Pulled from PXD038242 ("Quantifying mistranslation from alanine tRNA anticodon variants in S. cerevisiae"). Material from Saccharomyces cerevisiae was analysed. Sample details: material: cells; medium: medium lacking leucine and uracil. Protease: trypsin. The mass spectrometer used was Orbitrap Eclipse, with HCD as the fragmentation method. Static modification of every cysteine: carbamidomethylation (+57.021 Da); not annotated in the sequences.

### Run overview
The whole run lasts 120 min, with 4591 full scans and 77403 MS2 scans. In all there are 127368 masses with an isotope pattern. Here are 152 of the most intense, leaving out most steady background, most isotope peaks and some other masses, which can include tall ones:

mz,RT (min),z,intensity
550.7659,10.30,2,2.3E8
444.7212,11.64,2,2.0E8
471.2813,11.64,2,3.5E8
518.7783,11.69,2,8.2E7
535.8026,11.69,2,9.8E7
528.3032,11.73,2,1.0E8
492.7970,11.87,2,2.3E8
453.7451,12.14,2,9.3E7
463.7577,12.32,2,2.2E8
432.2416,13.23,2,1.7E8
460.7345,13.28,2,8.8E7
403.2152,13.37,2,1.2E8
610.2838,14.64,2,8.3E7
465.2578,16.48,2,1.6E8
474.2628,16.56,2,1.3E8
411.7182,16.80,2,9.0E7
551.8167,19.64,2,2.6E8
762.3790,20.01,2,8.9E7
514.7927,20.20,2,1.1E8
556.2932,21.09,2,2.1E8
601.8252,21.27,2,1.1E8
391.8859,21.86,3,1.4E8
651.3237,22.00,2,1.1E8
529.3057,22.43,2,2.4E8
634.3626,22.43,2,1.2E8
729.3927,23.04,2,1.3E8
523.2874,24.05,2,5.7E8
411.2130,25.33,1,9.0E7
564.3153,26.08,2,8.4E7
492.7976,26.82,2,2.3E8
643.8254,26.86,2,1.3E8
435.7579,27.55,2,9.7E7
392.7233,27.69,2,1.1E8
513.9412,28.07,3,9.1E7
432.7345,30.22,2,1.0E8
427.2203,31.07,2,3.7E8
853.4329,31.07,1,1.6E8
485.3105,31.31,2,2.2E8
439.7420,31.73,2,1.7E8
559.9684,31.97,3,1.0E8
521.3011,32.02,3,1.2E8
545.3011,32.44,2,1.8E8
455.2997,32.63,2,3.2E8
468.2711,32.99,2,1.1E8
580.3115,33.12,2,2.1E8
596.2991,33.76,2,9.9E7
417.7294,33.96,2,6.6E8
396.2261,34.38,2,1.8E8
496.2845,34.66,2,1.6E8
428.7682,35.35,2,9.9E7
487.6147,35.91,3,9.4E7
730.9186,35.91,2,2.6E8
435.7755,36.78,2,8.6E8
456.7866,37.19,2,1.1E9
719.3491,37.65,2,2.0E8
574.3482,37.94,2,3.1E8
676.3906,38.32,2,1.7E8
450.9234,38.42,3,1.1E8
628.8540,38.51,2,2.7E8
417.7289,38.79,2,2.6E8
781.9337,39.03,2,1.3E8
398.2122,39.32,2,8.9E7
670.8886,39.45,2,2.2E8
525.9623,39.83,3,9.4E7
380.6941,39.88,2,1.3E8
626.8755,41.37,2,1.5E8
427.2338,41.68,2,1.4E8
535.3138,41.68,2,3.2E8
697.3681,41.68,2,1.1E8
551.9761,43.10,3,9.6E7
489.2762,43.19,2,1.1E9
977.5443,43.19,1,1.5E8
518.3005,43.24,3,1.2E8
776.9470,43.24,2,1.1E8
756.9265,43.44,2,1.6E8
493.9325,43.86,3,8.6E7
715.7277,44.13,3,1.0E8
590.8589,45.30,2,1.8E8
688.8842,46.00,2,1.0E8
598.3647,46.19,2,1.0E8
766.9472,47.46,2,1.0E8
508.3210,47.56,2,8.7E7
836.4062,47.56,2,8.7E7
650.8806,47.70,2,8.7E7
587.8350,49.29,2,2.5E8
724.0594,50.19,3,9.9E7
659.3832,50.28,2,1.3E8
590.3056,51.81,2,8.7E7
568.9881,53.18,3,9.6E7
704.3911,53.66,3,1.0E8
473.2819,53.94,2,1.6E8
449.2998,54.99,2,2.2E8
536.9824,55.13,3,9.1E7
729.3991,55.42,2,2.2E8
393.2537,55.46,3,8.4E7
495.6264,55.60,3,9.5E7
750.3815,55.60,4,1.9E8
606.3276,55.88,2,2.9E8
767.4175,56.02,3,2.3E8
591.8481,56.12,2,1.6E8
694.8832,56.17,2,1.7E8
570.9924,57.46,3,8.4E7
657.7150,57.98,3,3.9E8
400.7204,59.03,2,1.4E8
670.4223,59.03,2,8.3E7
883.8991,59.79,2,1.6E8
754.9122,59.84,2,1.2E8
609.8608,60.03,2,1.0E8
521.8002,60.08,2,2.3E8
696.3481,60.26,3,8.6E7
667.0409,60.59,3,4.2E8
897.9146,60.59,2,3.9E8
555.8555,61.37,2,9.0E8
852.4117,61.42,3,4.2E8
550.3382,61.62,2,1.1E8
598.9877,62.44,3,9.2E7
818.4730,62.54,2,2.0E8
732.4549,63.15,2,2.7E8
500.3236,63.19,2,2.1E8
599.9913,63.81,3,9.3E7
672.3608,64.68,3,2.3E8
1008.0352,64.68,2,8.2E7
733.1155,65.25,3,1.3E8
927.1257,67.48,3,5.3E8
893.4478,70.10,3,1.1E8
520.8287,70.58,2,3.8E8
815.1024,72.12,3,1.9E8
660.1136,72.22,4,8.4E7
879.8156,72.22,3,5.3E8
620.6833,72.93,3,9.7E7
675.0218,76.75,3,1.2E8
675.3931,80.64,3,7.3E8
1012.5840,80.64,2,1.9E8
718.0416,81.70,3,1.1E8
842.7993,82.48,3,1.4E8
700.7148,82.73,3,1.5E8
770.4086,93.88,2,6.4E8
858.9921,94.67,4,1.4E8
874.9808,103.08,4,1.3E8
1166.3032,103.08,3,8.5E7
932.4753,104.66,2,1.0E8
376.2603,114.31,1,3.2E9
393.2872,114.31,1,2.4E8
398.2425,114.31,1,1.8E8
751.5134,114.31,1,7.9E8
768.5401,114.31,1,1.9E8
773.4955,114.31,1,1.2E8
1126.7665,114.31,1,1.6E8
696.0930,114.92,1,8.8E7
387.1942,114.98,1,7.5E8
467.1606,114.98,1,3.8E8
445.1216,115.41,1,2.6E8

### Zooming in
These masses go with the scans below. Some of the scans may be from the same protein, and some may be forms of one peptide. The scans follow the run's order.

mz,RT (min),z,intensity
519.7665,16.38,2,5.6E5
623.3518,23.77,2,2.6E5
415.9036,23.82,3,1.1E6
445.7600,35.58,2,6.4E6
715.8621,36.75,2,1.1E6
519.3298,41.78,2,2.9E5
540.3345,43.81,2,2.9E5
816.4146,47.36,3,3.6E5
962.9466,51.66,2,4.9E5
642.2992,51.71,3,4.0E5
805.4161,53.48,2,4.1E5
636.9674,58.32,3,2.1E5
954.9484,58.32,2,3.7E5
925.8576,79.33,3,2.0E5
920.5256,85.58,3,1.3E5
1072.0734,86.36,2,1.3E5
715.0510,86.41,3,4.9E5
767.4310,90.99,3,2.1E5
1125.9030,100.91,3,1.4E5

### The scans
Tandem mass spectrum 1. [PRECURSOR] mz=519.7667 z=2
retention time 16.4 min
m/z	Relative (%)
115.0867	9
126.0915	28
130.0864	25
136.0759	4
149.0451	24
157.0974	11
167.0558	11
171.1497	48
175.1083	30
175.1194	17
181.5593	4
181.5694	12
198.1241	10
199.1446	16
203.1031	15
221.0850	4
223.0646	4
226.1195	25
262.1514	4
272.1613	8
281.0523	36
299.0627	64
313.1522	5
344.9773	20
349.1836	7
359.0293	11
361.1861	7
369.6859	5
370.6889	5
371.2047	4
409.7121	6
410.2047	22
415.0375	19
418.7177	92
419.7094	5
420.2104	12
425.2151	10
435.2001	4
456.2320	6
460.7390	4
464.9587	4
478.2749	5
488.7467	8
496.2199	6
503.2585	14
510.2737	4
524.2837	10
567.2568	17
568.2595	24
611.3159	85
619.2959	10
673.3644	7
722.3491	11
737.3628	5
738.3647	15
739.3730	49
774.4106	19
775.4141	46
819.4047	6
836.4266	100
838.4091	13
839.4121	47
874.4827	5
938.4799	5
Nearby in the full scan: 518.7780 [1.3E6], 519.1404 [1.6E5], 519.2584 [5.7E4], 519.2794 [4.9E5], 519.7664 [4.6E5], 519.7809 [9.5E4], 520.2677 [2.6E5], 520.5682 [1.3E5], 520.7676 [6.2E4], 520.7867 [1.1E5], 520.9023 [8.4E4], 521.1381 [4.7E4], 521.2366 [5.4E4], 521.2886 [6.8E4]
ID: TTPQSVSYR
P(correct): 99%
Protein: E3 ubiquitin-protein ligase HEL2 (HEL2, Q05580)
Peak assignments:
175.1194: y1 +R
425.2151: y3 +SY
524.2837: y4 +V
611.3159: y5 +S
739.3730: y6 +Q
836.4266: y7 +P
418.7177: y7++
203.1031: b2 +TT
722.3491: y6-NH3
361.1861: y6-H2O++
819.4047: y7-NH3
409.7121: y7-H2O++
410.2047: b4-H2O
175.1083: a2
272.1613: a3
198.1241: int(PQ-CO)
226.1195: int(PQ)
313.1522: int(PQS)
136.0759: imm(Y)

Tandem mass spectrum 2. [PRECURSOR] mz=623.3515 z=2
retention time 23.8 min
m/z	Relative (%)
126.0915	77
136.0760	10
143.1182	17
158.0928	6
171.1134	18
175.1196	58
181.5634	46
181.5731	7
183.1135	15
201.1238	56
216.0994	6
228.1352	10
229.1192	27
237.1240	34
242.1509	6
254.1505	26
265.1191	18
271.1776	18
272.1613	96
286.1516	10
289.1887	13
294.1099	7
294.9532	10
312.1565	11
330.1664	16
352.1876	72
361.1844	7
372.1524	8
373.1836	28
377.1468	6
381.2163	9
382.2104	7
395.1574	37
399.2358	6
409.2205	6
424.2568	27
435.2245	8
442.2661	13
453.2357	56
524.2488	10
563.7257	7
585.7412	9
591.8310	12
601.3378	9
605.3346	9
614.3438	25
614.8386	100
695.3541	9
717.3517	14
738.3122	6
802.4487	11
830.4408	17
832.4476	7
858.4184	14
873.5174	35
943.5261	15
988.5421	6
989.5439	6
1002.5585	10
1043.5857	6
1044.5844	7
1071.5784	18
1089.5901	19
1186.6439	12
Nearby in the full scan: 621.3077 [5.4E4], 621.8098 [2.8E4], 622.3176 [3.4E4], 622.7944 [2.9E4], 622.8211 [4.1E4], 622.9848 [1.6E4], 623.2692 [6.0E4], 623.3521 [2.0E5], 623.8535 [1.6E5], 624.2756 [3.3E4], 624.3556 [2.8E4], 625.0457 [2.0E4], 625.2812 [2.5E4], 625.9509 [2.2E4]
ID: RTDSK[Acetyl]SILQR
P(correct): 99%
Protein: Valine/tyrosine/tryptophan amino-acid permease 1 (TAT1, P38085)
Peak assignments:
175.1196: y1 +R
873.5174: y7
988.5421: y8 +D
1089.5901: y9 +T
373.1836: b3 +RTD
717.3517: b6 +SK[Acetyl]S
830.4408: b7 +I
943.5261: b8 +L
1071.5784: b9 +Q
158.0928: y1-NH3
286.1516: y2-NH3
399.2358: y3-NH3
802.4487: a7
1043.5857: a9
614.3438: precursor-H2O++
614.8386: precursor-NH3++
442.2661: int(SILQ)
126.0915: imm(K(ac)-NH3)
143.1182: imm(K(ac))
989.5439: y8 isotope
1044.5844: a9 isotope

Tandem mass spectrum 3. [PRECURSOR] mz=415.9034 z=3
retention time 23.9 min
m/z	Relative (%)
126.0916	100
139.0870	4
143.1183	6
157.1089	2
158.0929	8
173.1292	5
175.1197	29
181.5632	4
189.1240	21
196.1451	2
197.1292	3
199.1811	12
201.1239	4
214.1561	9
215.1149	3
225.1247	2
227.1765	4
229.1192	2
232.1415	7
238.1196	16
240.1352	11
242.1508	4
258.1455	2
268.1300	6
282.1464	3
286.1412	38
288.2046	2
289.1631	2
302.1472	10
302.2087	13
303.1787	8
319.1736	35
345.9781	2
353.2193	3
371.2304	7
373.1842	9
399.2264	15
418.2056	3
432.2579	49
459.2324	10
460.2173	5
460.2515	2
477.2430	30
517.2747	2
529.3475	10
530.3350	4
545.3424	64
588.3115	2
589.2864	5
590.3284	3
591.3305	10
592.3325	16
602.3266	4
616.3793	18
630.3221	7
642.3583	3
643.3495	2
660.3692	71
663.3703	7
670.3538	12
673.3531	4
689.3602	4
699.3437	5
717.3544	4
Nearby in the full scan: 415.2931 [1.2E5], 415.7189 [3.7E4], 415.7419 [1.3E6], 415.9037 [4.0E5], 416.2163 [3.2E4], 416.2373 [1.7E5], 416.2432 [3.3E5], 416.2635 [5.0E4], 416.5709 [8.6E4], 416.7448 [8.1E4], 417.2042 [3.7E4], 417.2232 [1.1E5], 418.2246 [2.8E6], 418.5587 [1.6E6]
The same neutral mass as scan 2, at another charge and at about the same time. Shared peaks include scan 2's b3, b6 and y1.
ID: RTDSK[Acetyl]SILQR
P(correct): 90%
Protein: Valine/tyrosine/tryptophan amino-acid permease 1 (TAT1, P38085)
Peak assignments:
175.1197: y1 +R
303.1787: y2 +Q
529.3475: y4 +IL
616.3793: y5 +S
373.1842: b3 +RTD
460.2173: b4 +S
630.3221: b5 +K[Acetyl]
717.3544: b6 +S
157.1089: y1-H2O
158.0929: y1-NH3
699.3437: b6-H2O
602.3266: a5
689.3602: a6
126.0916: imm(K(ac)-NH3)
143.1183: imm(K(ac))

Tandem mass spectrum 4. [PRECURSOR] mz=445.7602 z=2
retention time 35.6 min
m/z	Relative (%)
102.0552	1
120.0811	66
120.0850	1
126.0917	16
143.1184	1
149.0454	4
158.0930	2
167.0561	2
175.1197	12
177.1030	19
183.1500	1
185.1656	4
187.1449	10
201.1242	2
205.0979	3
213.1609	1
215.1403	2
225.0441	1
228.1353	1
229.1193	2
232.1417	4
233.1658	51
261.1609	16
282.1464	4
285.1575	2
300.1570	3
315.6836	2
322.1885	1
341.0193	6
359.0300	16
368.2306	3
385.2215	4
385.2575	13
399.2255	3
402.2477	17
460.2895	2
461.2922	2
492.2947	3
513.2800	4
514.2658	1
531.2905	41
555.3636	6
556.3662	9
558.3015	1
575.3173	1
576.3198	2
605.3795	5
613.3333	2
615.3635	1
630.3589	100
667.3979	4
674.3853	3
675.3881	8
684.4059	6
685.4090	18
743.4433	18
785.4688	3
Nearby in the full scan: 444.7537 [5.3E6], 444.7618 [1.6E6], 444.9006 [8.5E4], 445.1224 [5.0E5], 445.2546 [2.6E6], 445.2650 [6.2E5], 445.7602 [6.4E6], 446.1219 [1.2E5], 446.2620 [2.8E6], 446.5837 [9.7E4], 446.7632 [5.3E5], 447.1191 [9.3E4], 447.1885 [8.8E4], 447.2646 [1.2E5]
ID: FLVEK[Acetyl]GR
P(correct): 98%
Protein: High-affinity glucose transporter HXT2 (HXT2, P23585)
Peak assignments:
175.1197: y1 +R
232.1417: y2 +G
402.2477: y3 +K[Acetyl]
531.2905: y4 +E
630.3589: y5 +V
315.6836: y5++
743.4433: y6 +L
261.1609: b2 +FL
158.0930: y1-NH3
385.2215: y3-NH3
513.2800: y4-H2O
514.2658: y4-NH3
613.3333: y5-NH3
233.1658: a2
185.1656: int(LV-CO)
201.1242: int(VE-CO)
213.1609: int(LV)
228.1353: int(K[Acetyl]G)
229.1193: int(VE)
282.1464: int(EK[Acetyl]-H2O)
300.1570: int(EK[Acetyl])
399.2255: int(VEK[Acetyl])
102.0552: imm(E)
120.0811: imm(F)
126.0917: imm(K(ac)-NH3)
143.1184: imm(K(ac))

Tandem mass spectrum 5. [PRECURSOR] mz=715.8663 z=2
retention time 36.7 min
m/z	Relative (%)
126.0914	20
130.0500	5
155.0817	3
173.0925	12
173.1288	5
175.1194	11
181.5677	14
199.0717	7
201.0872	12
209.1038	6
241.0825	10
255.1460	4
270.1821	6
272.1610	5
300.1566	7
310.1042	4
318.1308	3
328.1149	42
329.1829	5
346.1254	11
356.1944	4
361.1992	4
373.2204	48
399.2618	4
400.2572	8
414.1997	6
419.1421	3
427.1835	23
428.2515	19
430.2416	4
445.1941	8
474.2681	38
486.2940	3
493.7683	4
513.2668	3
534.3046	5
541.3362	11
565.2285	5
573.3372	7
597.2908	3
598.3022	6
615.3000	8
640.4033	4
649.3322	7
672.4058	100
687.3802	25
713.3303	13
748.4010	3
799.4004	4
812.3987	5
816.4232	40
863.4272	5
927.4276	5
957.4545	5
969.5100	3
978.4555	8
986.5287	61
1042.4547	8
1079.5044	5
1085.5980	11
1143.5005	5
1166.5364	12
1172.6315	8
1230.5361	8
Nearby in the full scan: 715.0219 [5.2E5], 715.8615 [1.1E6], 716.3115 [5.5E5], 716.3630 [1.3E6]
ID: [Acetyl]-SESVK[Acetyl]ENVTPTR
P(correct): 99%
Protein: E3 ubiquitin-protein ligase HEL2 (HEL2, Q05580)
Peak assignments:
175.1194: y1 +R
373.2204: y3 +PT
474.2681: y4 +T
573.3372: y5 +V
687.3802: y6 +N
816.4232: y7 +E
986.5287: y8 +K[Acetyl]
493.7683: y8++
1085.5980: y9 +V
1172.6315: y10 +S
130.0500: b1 +[Acetyl]-S
346.1254: b3 +ES
445.1941: b4 +V
615.3000: b5 +K[Acetyl]
957.4545: b8 +ENV
356.1944: y3-NH3
799.4004: y7-NH3
969.5100: y8-NH3
241.0825: b2-H2O
328.1149: b3-H2O
427.1835: b4-H2O
597.2908: b5-H2O
318.1308: a3
270.1821: int(VK[Acetyl])
272.1610: int(K[Acetyl]E-CO)
300.1566: int(K[Acetyl]E)
414.1997: int(K[Acetyl]EN)
513.2668: int(VK[Acetyl]EN)
126.0914: imm(K(ac)-NH3)
Likely co-fragmented peptide: AESTDDVDYIM[Oxidation]R (2+), giving b2 201.0872, y4 598.3022, y5 713.3303, y6 812.3987, y7 927.4276, y8 1042.4547, y9 1143.5005, y10 1230.5361

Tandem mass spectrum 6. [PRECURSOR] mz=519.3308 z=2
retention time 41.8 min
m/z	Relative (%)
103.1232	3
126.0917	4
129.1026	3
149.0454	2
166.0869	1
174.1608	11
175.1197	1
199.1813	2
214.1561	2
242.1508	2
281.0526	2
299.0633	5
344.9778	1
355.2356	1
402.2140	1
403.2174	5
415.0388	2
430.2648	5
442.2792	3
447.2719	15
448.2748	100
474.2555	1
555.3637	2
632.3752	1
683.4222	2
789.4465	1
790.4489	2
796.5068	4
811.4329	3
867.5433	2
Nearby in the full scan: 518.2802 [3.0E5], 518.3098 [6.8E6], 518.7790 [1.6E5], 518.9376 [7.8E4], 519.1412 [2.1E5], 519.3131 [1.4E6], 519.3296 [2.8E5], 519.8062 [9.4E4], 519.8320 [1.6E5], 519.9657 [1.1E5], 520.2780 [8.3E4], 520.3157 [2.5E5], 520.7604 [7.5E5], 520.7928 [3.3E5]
ID: K[Acetyl]KSPLPIGR
P(correct): 60%
Next best: anything else - 40%
Protein: Ingression protein 1 (INN1, P53901), if the peptide is right
Peak assignments:
175.1197: y1 +R
442.2792: y4 +PIG
555.3637: y5 +L
867.5433: y8 +KSP
242.1508: b4++
126.0917: imm(K(ac)-NH3)

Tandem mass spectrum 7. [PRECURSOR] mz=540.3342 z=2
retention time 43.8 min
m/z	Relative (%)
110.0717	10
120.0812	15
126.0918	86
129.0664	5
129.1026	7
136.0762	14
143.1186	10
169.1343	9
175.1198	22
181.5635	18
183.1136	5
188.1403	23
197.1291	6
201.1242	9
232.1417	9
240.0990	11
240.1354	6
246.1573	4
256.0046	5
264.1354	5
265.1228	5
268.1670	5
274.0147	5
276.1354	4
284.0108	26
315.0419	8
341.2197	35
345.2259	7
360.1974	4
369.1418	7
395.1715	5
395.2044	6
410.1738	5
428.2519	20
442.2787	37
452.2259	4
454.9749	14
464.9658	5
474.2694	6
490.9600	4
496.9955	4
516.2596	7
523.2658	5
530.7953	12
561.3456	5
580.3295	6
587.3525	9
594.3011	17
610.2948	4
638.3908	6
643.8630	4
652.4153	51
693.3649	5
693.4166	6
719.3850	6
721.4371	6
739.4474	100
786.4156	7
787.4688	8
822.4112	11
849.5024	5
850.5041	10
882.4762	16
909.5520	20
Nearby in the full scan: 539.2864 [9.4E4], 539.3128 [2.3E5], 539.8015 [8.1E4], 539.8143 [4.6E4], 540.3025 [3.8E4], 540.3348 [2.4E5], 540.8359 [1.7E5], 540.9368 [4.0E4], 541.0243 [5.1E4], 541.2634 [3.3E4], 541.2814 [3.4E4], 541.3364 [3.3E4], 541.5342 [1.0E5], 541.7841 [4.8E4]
ID: K[Acetyl]K[Acetyl]SPLPIGR
P(correct): 90%
Protein: Ingression protein 1 (INN1, P53901)
Peak assignments:
175.1198: y1 +R
232.1417: y2 +G
345.2259: y3 +I
442.2787: y4 +P
652.4153: y6 +PL
739.4474: y7 +S
909.5520: y8 +K[Acetyl]
341.2197: b2 +K[Acetyl]K[Acetyl]
428.2519: b3 +S
638.3908: b5 +PL
721.4371: y7-H2O
143.1186: a1
268.1670: int(PIG)
126.0918: imm(K(ac)-NH3)

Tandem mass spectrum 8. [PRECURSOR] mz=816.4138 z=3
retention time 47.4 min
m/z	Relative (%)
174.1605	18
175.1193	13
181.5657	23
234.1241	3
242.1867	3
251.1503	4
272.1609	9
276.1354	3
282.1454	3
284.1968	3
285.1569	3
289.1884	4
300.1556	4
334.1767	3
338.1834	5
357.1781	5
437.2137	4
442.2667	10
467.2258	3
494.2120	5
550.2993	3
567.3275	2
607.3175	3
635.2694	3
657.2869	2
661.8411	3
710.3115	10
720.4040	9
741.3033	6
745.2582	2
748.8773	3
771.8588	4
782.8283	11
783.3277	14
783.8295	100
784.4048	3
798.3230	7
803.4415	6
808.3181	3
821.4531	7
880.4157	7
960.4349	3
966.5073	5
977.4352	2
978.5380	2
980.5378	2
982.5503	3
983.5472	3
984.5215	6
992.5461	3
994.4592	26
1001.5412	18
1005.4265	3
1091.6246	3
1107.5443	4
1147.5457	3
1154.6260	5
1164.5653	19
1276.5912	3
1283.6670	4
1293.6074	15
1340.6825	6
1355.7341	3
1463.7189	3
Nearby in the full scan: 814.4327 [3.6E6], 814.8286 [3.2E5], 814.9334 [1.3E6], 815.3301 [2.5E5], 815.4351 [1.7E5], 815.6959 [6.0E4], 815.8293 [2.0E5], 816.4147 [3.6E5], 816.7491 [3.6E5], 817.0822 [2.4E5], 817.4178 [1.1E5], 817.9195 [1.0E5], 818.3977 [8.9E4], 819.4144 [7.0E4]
ID: unassigned

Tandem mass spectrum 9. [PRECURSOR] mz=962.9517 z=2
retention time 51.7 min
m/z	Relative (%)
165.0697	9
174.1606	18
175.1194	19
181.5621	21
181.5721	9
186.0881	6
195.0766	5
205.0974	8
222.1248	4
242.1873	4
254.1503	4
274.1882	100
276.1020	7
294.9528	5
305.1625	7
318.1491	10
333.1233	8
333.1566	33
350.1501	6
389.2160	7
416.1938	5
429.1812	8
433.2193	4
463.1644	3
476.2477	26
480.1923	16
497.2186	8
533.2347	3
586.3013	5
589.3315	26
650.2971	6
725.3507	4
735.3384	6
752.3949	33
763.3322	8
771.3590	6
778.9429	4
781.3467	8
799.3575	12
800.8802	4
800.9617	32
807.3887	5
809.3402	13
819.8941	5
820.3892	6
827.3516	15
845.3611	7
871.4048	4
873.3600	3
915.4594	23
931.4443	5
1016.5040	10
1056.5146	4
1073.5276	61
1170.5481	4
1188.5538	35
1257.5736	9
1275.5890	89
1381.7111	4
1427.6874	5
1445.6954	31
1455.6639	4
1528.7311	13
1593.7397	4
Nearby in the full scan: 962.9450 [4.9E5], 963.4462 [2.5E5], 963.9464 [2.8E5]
ID: FGQM[Oxidation]K[Acetyl]SDGTYYLSDVR
P(correct): 90%
Protein: High-affinity glucose transporter HXT2 (HXT2, P23585)
Peak assignments:
175.1194: y1 +R
274.1882: y2 +V
389.2160: y3 +D
476.2477: y4 +S
589.3315: y5 +L
752.3949: y6 +Y
915.4594: y7 +Y
1016.5040: y8 +T
1073.5276: y9 +G
1188.5538: y10 +D
1275.5890: y11 +S
1445.6954: y12 +K[Acetyl]
205.0974: b2 +FG
333.1566: b3 +Q
480.1923: b4 +M[Oxidation]
650.2971: b5 +K[Acetyl]
1170.5481: y10-H2O
1257.5736: y11-H2O
1427.6874: y12-H2O
1528.7311: y13-CH4SO
416.1938: b4-CH4SO
463.1644: b4-NH3
586.3013: b5-CH4SO
305.1625: a3
186.0881: int(GQ)
276.1020: int(QM[Oxidation])
318.1491: int(M[Oxidation]K[Acetyl])
333.1233: int(GQM[Oxidation])

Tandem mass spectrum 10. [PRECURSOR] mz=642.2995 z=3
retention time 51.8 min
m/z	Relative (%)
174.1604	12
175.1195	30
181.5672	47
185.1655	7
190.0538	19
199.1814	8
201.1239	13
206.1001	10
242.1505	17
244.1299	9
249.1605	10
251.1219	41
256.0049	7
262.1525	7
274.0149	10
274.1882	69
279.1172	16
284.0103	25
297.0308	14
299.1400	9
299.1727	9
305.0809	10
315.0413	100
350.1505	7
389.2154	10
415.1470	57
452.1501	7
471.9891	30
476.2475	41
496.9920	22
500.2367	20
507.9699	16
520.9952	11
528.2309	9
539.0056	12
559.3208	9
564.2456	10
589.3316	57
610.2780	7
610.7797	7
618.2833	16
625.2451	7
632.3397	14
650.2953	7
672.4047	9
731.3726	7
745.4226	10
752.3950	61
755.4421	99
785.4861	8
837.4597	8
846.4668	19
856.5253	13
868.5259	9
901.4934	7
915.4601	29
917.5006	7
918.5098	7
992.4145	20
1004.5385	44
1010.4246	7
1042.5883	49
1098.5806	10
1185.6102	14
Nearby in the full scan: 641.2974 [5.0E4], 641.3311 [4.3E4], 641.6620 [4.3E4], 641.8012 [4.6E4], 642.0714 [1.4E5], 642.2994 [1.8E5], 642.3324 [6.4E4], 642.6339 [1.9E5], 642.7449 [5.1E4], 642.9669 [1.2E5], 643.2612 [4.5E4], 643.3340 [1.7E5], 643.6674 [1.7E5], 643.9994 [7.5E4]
Same neutral mass as scan 9, at another charge and at about the same time. Shared peaks include scan 9's b5, y1, y2, y3, y4, y5, y6 and y7.
ID: FGQM[Oxidation]K[Acetyl]SDGTYYLSDVR
P(correct): 98%
Protein: High-affinity glucose transporter HXT2 (HXT2, P23585)
Peak assignments:
175.1195: y1 +R
274.1882: y2 +V
389.2154: y3 +D
476.2475: y4 +S
589.3316: y5 +L
752.3950: y6 +Y
915.4601: y7 +Y
650.2953: b5
1010.4246: b9
992.4145: b9-H2O

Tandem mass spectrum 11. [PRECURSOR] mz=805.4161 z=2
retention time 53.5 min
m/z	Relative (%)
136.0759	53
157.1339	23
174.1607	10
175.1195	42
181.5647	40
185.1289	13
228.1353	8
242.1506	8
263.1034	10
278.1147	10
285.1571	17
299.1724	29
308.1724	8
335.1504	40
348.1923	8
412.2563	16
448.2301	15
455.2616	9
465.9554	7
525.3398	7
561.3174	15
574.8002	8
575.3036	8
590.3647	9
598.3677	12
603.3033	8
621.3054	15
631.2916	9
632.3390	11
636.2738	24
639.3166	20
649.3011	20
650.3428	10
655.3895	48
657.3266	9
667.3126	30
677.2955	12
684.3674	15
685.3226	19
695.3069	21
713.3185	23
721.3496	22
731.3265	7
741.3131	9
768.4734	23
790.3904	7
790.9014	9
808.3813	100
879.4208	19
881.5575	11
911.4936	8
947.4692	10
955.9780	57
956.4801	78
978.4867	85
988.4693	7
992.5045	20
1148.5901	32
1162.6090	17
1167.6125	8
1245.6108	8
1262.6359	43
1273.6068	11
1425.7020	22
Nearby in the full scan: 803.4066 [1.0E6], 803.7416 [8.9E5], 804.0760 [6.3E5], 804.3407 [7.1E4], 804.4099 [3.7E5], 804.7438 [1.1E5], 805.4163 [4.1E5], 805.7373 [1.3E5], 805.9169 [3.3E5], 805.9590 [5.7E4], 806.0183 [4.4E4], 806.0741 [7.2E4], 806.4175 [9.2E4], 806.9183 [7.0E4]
ID: ALYNK[Acetyl]K[Acetyl]SCLICR
P(correct): 90%
Protein: E3 ubiquitin-protein ligase HEL2 (HEL2, Q05580)
Peak assignments:
175.1195: y1 +R
335.1504: y2 +C
448.2301: y3 +I
561.3174: y4 +L
721.3496: y5 +C
808.3813: y6 +S
978.4867: y7 +K[Acetyl]
1148.5901: y8 +K[Acetyl]
574.8002: y8++
1262.6359: y9 +N
1425.7020: y10 +Y
185.1289: b2 +AL
348.1923: b3 +Y
632.3390: b5 +NK[Acetyl]
1245.6108: y9-NH3
157.1339: a2
278.1147: int(YN)
285.1571: int(NK[Acetyl])
455.2616: int(NK[Acetyl]K[Acetyl])
136.0759: imm(Y)
575.3036: y8++ isotope

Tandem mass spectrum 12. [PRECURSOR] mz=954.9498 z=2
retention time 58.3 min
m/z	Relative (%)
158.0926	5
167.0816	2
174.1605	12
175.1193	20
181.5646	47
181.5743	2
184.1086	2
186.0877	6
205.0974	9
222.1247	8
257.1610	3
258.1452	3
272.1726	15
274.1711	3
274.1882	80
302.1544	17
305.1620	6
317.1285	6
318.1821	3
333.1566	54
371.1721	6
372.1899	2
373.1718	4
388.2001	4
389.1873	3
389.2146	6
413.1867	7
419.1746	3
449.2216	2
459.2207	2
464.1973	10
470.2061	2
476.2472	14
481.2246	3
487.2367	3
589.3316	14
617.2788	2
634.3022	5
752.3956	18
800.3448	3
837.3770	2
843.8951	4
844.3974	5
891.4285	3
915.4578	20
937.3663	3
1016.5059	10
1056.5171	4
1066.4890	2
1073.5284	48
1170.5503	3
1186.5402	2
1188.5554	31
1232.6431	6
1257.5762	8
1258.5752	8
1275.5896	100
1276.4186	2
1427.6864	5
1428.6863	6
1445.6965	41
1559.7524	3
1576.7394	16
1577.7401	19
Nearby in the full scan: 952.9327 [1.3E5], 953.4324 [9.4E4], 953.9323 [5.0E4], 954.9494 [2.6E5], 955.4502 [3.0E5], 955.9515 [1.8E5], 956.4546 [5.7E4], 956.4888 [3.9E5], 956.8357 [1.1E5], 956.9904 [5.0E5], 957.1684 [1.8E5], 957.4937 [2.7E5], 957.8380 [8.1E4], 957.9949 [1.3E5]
Against scan 10, this peptide measures about 15.99 Da lighter. The peaks in common include scan 10's y1, y2, y3, y4, y5, y6 and y7. Moved by the same mass: that scan's b5 to 634.3022.
ID: FGQMK[Acetyl]SDGTYYLSDVR
P(correct): 99%
Protein: High-affinity glucose transporter HXT2 (HXT2, P23585)
Peak assignments:
175.1193: y1 +R
274.1882: y2 +V
389.2146: y3 +D
476.2472: y4 +S
589.3316: y5 +L
752.3956: y6 +Y
915.4578: y7 +Y
1016.5059: y8 +T
1073.5284: y9 +G
1188.5554: y10 +D
1275.5896: y11 +S
1445.6965: y12 +K[Acetyl]
1576.7394: y13 +M
205.0974: b2 +FG
333.1566: b3 +Q
464.1973: b4 +M
634.3022: b5 +K[Acetyl]
158.0926: y1-NH3
257.1610: y2-NH3
372.1899: y3-NH3
459.2207: y4-NH3
1170.5503: y10-H2O
1257.5762: y11-H2O
1427.6864: y12-H2O
843.8951: y14-H2O++
617.2788: b5-NH3
305.1620: a3
186.0877: int(GQ)
258.1452: int(K[Acetyl]S)
302.1544: int(MK[Acetyl])
317.1285: int(GQM)
373.1718: int(K[Acetyl]SD)
389.1873: int(MK[Acetyl]S)
487.2367: int(GQMK[Acetyl])
844.3974: y14-H2O++ isotope
1258.5752: y11-H2O isotope
1428.6863: y12-H2O isotope
1577.7401: y13 isotope

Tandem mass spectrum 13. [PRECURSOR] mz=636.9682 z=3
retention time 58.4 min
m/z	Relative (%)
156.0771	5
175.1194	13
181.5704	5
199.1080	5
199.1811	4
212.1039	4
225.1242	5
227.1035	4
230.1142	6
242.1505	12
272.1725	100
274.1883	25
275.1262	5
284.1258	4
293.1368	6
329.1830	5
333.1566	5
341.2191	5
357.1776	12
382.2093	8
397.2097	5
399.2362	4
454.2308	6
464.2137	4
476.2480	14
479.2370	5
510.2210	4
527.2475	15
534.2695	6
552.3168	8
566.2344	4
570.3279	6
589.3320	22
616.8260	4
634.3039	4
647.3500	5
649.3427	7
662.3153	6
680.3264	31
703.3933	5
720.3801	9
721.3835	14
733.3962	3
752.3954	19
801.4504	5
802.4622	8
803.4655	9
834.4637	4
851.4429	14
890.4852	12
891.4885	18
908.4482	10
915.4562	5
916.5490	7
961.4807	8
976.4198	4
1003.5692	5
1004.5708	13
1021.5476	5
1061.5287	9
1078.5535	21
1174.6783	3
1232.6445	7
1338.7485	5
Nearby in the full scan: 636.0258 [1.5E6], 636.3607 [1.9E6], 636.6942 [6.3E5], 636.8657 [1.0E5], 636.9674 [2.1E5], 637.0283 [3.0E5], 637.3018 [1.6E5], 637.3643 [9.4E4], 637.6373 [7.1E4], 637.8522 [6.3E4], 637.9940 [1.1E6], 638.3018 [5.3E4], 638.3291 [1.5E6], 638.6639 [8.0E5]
Same neutral mass as scan 12, in a different charge state and at about the same time. The peaks in common include scan 12's b3, b5, y1, y2, y4, y5, y6 and y7.
ID: FGQMK[Acetyl]SDGTYYLSDVR
P(correct): 99%
Protein: High-affinity glucose transporter HXT2 (HXT2, P23585)
Peak assignments:
175.1194: y1 +R
274.1883: y2 +V
476.2480: y4 +SD
589.3320: y5 +L
752.3954: y6 +Y
915.4562: y7 +Y
333.1566: b3 +FGQ
634.3039: b5 +MK[Acetyl]
230.1142: y4-NH3++
976.4198: b9-H2O

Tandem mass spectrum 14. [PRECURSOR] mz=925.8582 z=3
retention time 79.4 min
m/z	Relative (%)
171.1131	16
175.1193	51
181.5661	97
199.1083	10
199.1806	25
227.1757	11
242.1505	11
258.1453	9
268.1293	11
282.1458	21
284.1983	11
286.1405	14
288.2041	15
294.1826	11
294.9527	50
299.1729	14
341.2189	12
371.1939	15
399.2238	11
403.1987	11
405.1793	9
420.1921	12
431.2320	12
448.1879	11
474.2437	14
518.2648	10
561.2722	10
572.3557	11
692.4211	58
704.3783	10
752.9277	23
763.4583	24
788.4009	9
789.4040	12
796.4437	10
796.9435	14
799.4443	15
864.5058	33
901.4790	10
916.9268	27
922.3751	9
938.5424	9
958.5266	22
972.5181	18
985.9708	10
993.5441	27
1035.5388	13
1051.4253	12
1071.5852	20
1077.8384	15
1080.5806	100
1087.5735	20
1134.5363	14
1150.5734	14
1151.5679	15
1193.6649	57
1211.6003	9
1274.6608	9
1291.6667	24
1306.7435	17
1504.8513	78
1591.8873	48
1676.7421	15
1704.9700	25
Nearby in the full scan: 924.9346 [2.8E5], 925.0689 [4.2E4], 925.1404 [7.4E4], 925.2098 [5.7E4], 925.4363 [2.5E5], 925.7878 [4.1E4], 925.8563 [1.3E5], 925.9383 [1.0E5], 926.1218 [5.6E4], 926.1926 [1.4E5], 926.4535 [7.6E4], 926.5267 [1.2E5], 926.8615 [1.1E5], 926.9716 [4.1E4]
ID: IISGM[Oxidation]GVGGIAVLSPTLISETAPK[Acetyl]HIR
P(correct): 99%
Protein: High-affinity glucose transporter HXT2 (HXT2, P23585)
Peak assignments:
175.1193: y1 +R
288.2041: y2 +I
692.4211: y5 +PK[Acetyl]H
763.4583: y6 +A
864.5058: y7 +T
993.5441: y8 +E
1080.5806: y9 +S
1193.6649: y10 +I
1306.7435: y11 +L
1504.8513: y13 +PT
752.9277: y13++
1591.8873: y14 +S
796.4437: y14++
1704.9700: y15 +L
227.1757: b2 +II
518.2648: b5 +SGM[Oxidation]
788.4009: b9
901.4790: b10 +I
972.5181: b11 +A
1071.5852: b12 +V
199.1806: a2
171.1131: int(GI)
199.1083: int(PT)
242.1505: int(GIA)
258.1453: int(ISG)
268.1293: int(SPT-H2O)
284.1983: int(IAV)
286.1405: int(SPT)
299.1729: int(GGIA)
341.2189: int(GIAV)
399.2238: int(LSPT)
405.1793: int(ISGM[Oxidation])
796.9435: y14++ isotope

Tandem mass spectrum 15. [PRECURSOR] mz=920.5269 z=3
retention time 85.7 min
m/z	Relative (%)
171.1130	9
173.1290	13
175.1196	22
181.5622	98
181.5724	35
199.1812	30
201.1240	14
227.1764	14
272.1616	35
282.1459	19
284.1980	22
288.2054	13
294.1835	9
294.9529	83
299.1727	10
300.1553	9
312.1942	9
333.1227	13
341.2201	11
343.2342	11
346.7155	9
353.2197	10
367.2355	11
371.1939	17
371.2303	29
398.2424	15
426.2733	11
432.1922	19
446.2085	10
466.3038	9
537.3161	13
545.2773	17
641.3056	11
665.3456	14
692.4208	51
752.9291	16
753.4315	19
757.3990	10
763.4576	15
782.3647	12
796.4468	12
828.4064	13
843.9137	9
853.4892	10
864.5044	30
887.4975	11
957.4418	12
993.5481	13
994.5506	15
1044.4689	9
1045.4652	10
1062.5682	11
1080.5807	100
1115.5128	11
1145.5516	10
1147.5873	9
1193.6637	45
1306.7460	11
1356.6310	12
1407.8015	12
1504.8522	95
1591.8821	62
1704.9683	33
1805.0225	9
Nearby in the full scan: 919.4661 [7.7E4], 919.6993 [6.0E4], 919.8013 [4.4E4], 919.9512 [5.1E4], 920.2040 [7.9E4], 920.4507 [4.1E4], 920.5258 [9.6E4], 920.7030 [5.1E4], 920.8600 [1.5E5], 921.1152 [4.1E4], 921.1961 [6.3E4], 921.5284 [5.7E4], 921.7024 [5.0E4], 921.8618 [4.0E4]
Compared with scan 14, this peptide measures about 15.99 Da lighter. The peaks in common include scan 14's y9, y10, y11, y13, y13++, y14, y14++ and y15.
ID: IISGMGVGGIAVLSPTLISETAPK[Acetyl]HIR
P(correct): 99%
Protein: High-affinity glucose transporter HXT2 (HXT2, P23585)
Peak assignments:
175.1196: y1 +R
288.2054: y2 +I
692.4208: y5 +PK[Acetyl]H
346.7155: y5++
763.4576: y6 +A
864.5044: y7 +T
993.5481: y8 +E
1080.5807: y9 +S
1193.6637: y10 +I
1306.7460: y11 +L
1407.8015: y12 +T
1504.8522: y13 +P
752.9291: y13++
1591.8821: y14 +S
796.4468: y14++
1704.9683: y15 +L
227.1764: b2 +II
371.2303: b4 +SG
1062.5682: y9-H2O
353.2197: b4-H2O
199.1812: a2
343.2342: a4
171.1130: int(GI)
173.1290: int(IS-CO)
201.1240: int(IS)
284.1980: int(IAV)
294.1835: int(PTL-H2O)
299.1727: int(GGIA)
312.1942: int(PTL)
333.1227: int(SGMG)
341.2201: int(GIAV)
753.4315: y13++ isotope
994.5506: y8 isotope

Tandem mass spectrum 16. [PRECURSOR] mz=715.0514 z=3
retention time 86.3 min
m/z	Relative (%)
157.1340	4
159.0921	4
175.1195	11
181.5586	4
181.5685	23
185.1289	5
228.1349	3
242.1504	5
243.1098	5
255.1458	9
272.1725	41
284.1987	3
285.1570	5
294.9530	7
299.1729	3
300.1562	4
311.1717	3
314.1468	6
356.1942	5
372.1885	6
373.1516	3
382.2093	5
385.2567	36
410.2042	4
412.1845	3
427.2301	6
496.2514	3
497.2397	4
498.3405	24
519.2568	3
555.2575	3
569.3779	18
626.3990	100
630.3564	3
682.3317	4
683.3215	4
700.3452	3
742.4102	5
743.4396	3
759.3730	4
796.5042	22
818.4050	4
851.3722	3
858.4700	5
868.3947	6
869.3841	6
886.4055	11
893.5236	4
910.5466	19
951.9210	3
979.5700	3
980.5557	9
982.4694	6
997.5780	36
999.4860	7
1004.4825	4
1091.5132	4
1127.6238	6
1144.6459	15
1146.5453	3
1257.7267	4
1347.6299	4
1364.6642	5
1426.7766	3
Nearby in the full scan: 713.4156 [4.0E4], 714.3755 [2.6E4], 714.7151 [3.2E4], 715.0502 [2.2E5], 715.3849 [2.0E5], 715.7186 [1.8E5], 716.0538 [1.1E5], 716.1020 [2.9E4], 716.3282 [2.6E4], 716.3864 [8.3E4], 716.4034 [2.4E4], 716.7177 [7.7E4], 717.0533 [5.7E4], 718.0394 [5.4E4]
ID: LAGNASWGELFSNK[Acetyl]GAILPR
P(correct): 99%
Protein: High-affinity glucose transporter HXT2 (HXT2, P23585)
Peak assignments:
175.1195: y1 +R
272.1725: y2 +P
385.2567: y3 +L
498.3405: y4 +I
569.3779: y5 +A
626.3990: y6 +G
796.5042: y7 +K[Acetyl]
910.5466: y8 +N
997.5780: y9 +S
1144.6459: y10 +F
1257.7267: y11 +L
185.1289: b2 +LA
242.1504: b3 +G
356.1942: b4 +N
427.2301: b5 +A
700.3452: b7 +SW
886.4055: b9 +GE
999.4860: b10 +L
1347.6299: b13 +FSN
759.3730: b14++ +K[Acetyl]
255.1458: y2-NH3
893.5236: y8-NH3
979.5700: y9-H2O
980.5557: y9-NH3
1127.6238: y10-NH3
1426.7766: y13-NH3
410.2042: b5-NH3
496.2514: b6-H2O
497.2397: b6-NH3
682.3317: b7-H2O
683.3215: b7-NH3
868.3947: b9-H2O
869.3841: b9-NH3
982.4694: b10-NH3
157.1340: a2
228.1349: int(K[Acetyl]G)
243.1098: int(AGN)
285.1570: int(NK[Acetyl])
299.1729: int(K[Acetyl]GA)
300.1562: int(GEL)
314.1468: int(AGNA)
372.1885: int(SNK[Acetyl])
373.1516: int(WGE)
519.2568: int(FSNK[Acetyl])
159.0921: imm(W)

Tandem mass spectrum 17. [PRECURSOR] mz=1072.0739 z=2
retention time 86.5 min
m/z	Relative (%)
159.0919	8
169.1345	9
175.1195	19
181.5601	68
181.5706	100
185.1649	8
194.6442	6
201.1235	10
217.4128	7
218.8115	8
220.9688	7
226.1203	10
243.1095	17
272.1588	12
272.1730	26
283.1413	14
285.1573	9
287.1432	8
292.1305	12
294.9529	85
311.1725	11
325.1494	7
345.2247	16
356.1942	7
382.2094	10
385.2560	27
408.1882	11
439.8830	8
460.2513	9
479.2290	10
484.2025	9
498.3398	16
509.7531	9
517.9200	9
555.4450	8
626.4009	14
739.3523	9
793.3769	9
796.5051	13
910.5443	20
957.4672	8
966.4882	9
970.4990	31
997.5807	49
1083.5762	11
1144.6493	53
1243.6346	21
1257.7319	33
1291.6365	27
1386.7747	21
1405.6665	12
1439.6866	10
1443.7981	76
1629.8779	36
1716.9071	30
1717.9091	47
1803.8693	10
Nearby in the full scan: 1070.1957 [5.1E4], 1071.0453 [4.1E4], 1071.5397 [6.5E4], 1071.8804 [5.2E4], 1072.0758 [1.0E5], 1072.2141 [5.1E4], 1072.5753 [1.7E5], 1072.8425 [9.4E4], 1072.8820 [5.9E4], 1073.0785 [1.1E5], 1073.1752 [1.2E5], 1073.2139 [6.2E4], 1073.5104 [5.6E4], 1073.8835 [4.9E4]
The same neutral mass as scan 16, at another charge and at about the same time. Recurring here: that scan's y3, y4, y6, y7, y8, y9, y10 and y11.
ID: LAGNASWGELFSNK[Acetyl]GAILPR
P(correct): 99%
Protein: High-affinity glucose transporter HXT2 (HXT2, P23585)
Peak assignments:
175.1195: y1 +R
272.1730: y2 +P
385.2560: y3 +L
498.3398: y4 +I
626.4009: y6 +GA
796.5051: y7 +K[Acetyl]
910.5443: y8 +N
997.5807: y9 +S
1144.6493: y10 +F
1257.7319: y11 +L
1386.7747: y12 +E
1443.7981: y13 +G
1629.8779: y14 +W
1716.9071: y15 +S
356.1942: b4
739.3523: b8-H2O
243.1095: int(AGN)
159.0919: imm(W)
1717.9091: y15 isotope

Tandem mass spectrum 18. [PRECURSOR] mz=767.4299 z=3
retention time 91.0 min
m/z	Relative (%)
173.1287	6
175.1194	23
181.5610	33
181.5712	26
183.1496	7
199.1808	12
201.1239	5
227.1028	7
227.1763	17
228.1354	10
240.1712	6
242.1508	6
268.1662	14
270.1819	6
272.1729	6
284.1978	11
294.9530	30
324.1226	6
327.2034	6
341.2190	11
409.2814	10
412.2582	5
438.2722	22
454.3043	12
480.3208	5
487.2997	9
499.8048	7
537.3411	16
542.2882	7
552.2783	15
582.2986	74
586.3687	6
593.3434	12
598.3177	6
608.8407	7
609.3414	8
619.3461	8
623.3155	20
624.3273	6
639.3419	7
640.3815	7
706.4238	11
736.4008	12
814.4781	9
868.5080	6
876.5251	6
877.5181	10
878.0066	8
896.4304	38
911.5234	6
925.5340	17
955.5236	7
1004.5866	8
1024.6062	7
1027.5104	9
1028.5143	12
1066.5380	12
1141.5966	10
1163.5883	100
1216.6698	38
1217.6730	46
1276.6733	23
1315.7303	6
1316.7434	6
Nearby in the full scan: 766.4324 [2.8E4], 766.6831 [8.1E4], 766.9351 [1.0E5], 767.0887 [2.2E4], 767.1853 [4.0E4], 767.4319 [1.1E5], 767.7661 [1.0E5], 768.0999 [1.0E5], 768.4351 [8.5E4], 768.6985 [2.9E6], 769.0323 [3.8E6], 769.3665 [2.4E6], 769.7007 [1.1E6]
ID: LLLSLAEQGVLPK[Acetyl]CLAYVDR
P(correct): 99%
Protein: Valine/tyrosine/tryptophan amino-acid permease 1 (TAT1, P38085)
Peak assignments:
175.1194: y1 +R
552.2783: y4 +YVD
623.3155: y5 +A
736.4008: y6 +L
896.4304: y7 +C
1066.5380: y8 +K[Acetyl]
1163.5883: y9 +P
582.2986: y9++
1276.6733: y10 +L
227.1763: b2 +LL
868.5080: b8
925.5340: b9 +G
1024.6062: b10 +V
409.2814: b4-H2O
199.1808: a2
173.1287: int(LS-CO)
201.1239: int(LS)
240.1712: int(PK[Acetyl]-CO)
268.1662: int(PK[Acetyl])
270.1819: int(GVL)
480.3208: int(VLPK[Acetyl])

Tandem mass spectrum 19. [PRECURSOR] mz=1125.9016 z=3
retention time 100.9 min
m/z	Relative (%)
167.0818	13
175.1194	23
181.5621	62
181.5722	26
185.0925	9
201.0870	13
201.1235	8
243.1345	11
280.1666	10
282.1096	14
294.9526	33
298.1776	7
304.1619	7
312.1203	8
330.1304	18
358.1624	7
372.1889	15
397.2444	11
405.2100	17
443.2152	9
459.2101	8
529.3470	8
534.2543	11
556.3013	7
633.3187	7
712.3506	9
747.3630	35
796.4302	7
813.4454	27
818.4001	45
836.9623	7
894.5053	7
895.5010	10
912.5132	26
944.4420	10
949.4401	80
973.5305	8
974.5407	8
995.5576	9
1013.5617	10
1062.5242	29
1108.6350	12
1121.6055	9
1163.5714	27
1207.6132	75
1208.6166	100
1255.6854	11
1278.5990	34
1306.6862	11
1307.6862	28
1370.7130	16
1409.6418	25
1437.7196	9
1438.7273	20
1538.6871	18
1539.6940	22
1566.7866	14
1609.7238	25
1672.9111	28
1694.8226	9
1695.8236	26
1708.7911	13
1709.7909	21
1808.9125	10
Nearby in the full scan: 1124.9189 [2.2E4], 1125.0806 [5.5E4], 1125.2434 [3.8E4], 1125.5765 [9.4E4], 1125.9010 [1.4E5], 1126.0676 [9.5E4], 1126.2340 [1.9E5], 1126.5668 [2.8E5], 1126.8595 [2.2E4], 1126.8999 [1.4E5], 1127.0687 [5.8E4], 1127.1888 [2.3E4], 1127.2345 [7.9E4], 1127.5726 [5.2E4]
ID: SLAK[Acetyl]SNK[Acetyl]VTIEDPSIVAEMDTIMANVETER
P(correct): 85%
Next best: anything else - 15%
Protein: High-affinity glucose transporter HXT2 (HXT2, P23585)
Peak assignments:
175.1194: y1 +R
304.1619: y2 +E
405.2100: y3 +T
534.2543: y4 +E
633.3187: y5 +V
747.3630: y6 +N
818.4001: y7 +A
949.4401: y8 +M
1062.5242: y9 +I
1163.5714: y10 +T
1278.5990: y11 +D
1409.6418: y12 +M
1538.6871: y13 +E
1609.7238: y14 +A
1708.7911: y15 +V
201.1235: b2 +SL
813.4454: b7
912.5132: b8 +V
1013.5617: b9 +T
1255.6854: b11 +IE
1370.7130: b12 +D
894.5053: b8-H2O
995.5576: b9-H2O
1108.6350: b10-H2O
167.0818: int(PS-H2O)
185.0925: int(PS)
201.0870: int(AE)
243.1345: int(IE)
280.1666: int(PSI-H2O)
298.1776: int(PSI)
358.1624: int(IED)
372.1889: int(K[Acetyl]SN)
397.2444: int(PSIV)
459.2101: int(TIED)
1539.6940: y13 isotope
1709.7909: y15 isotope

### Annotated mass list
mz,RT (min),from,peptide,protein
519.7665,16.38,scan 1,TTPQSVSYR,HEL2
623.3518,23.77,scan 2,RTDSK[Acetyl]SILQR,TAT1
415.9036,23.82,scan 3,RTDSK[Acetyl]SILQR,TAT1
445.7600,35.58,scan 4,FLVEK[Acetyl]GR,HXT2
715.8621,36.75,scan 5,[Acetyl]-SESVK[Acetyl]ENVTPTR,HEL2
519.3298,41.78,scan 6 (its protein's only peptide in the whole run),K[Acetyl]KSPLPIGR (uncertain),"INN1, if the peptide is right (rests on one peptide)"
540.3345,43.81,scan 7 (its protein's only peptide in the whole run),K[Acetyl]K[Acetyl]SPLPIGR,INN1 (rests on one peptide)
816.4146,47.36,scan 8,not assigned,-
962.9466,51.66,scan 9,FGQM[Oxidation]K[Acetyl]SDGTYYLSDVR,HXT2
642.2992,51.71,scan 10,FGQM[Oxidation]K[Acetyl]SDGTYYLSDVR,HXT2
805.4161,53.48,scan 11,ALYNK[Acetyl]K[Acetyl]SCLICR,HEL2
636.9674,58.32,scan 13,FGQMK[Acetyl]SDGTYYLSDVR,HXT2
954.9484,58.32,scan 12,FGQMK[Acetyl]SDGTYYLSDVR,HXT2
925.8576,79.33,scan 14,IISGM[Oxidation]GVGGIAVLSPTLISETAPK[Acetyl]HIR,HXT2
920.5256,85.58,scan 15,IISGMGVGGIAVLSPTLISETAPK[Acetyl]HIR,HXT2
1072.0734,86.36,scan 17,LAGNASWGELFSNK[Acetyl]GAILPR,HXT2
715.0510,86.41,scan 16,LAGNASWGELFSNK[Acetyl]GAILPR,HXT2
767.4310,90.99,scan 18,LLLSLAEQGVLPK[Acetyl]CLAYVDR,TAT1
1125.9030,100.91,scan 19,SLAK[Acetyl]SNK[Acetyl]VTIEDPSIVAEMDTIMANVETER,HXT2

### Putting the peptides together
- Scans 1, 5 and 11: 3 peptides of E3 ubiquitin-protein ligase HEL2 (HEL2, Q05580). These scans cover residues 2-13, 93-104 and 529-537 of its 639 residues.
- Scans 2, 3 and 18: 2 peptides of Valine/tyrosine/tryptophan amino-acid permease 1 (TAT1, P38085). These scans cover residues 52-61 and 399-418 of its 619 residues.
- Scans 4, 9, 10, 12, 13, 14, 15, 16, 17 and 19: 5 peptides of High-affinity glucose transporter HXT2 (HXT2, P23585). These scans cover residues 90-105, 166-192, 253-259 and 266-315 of its 541 residues.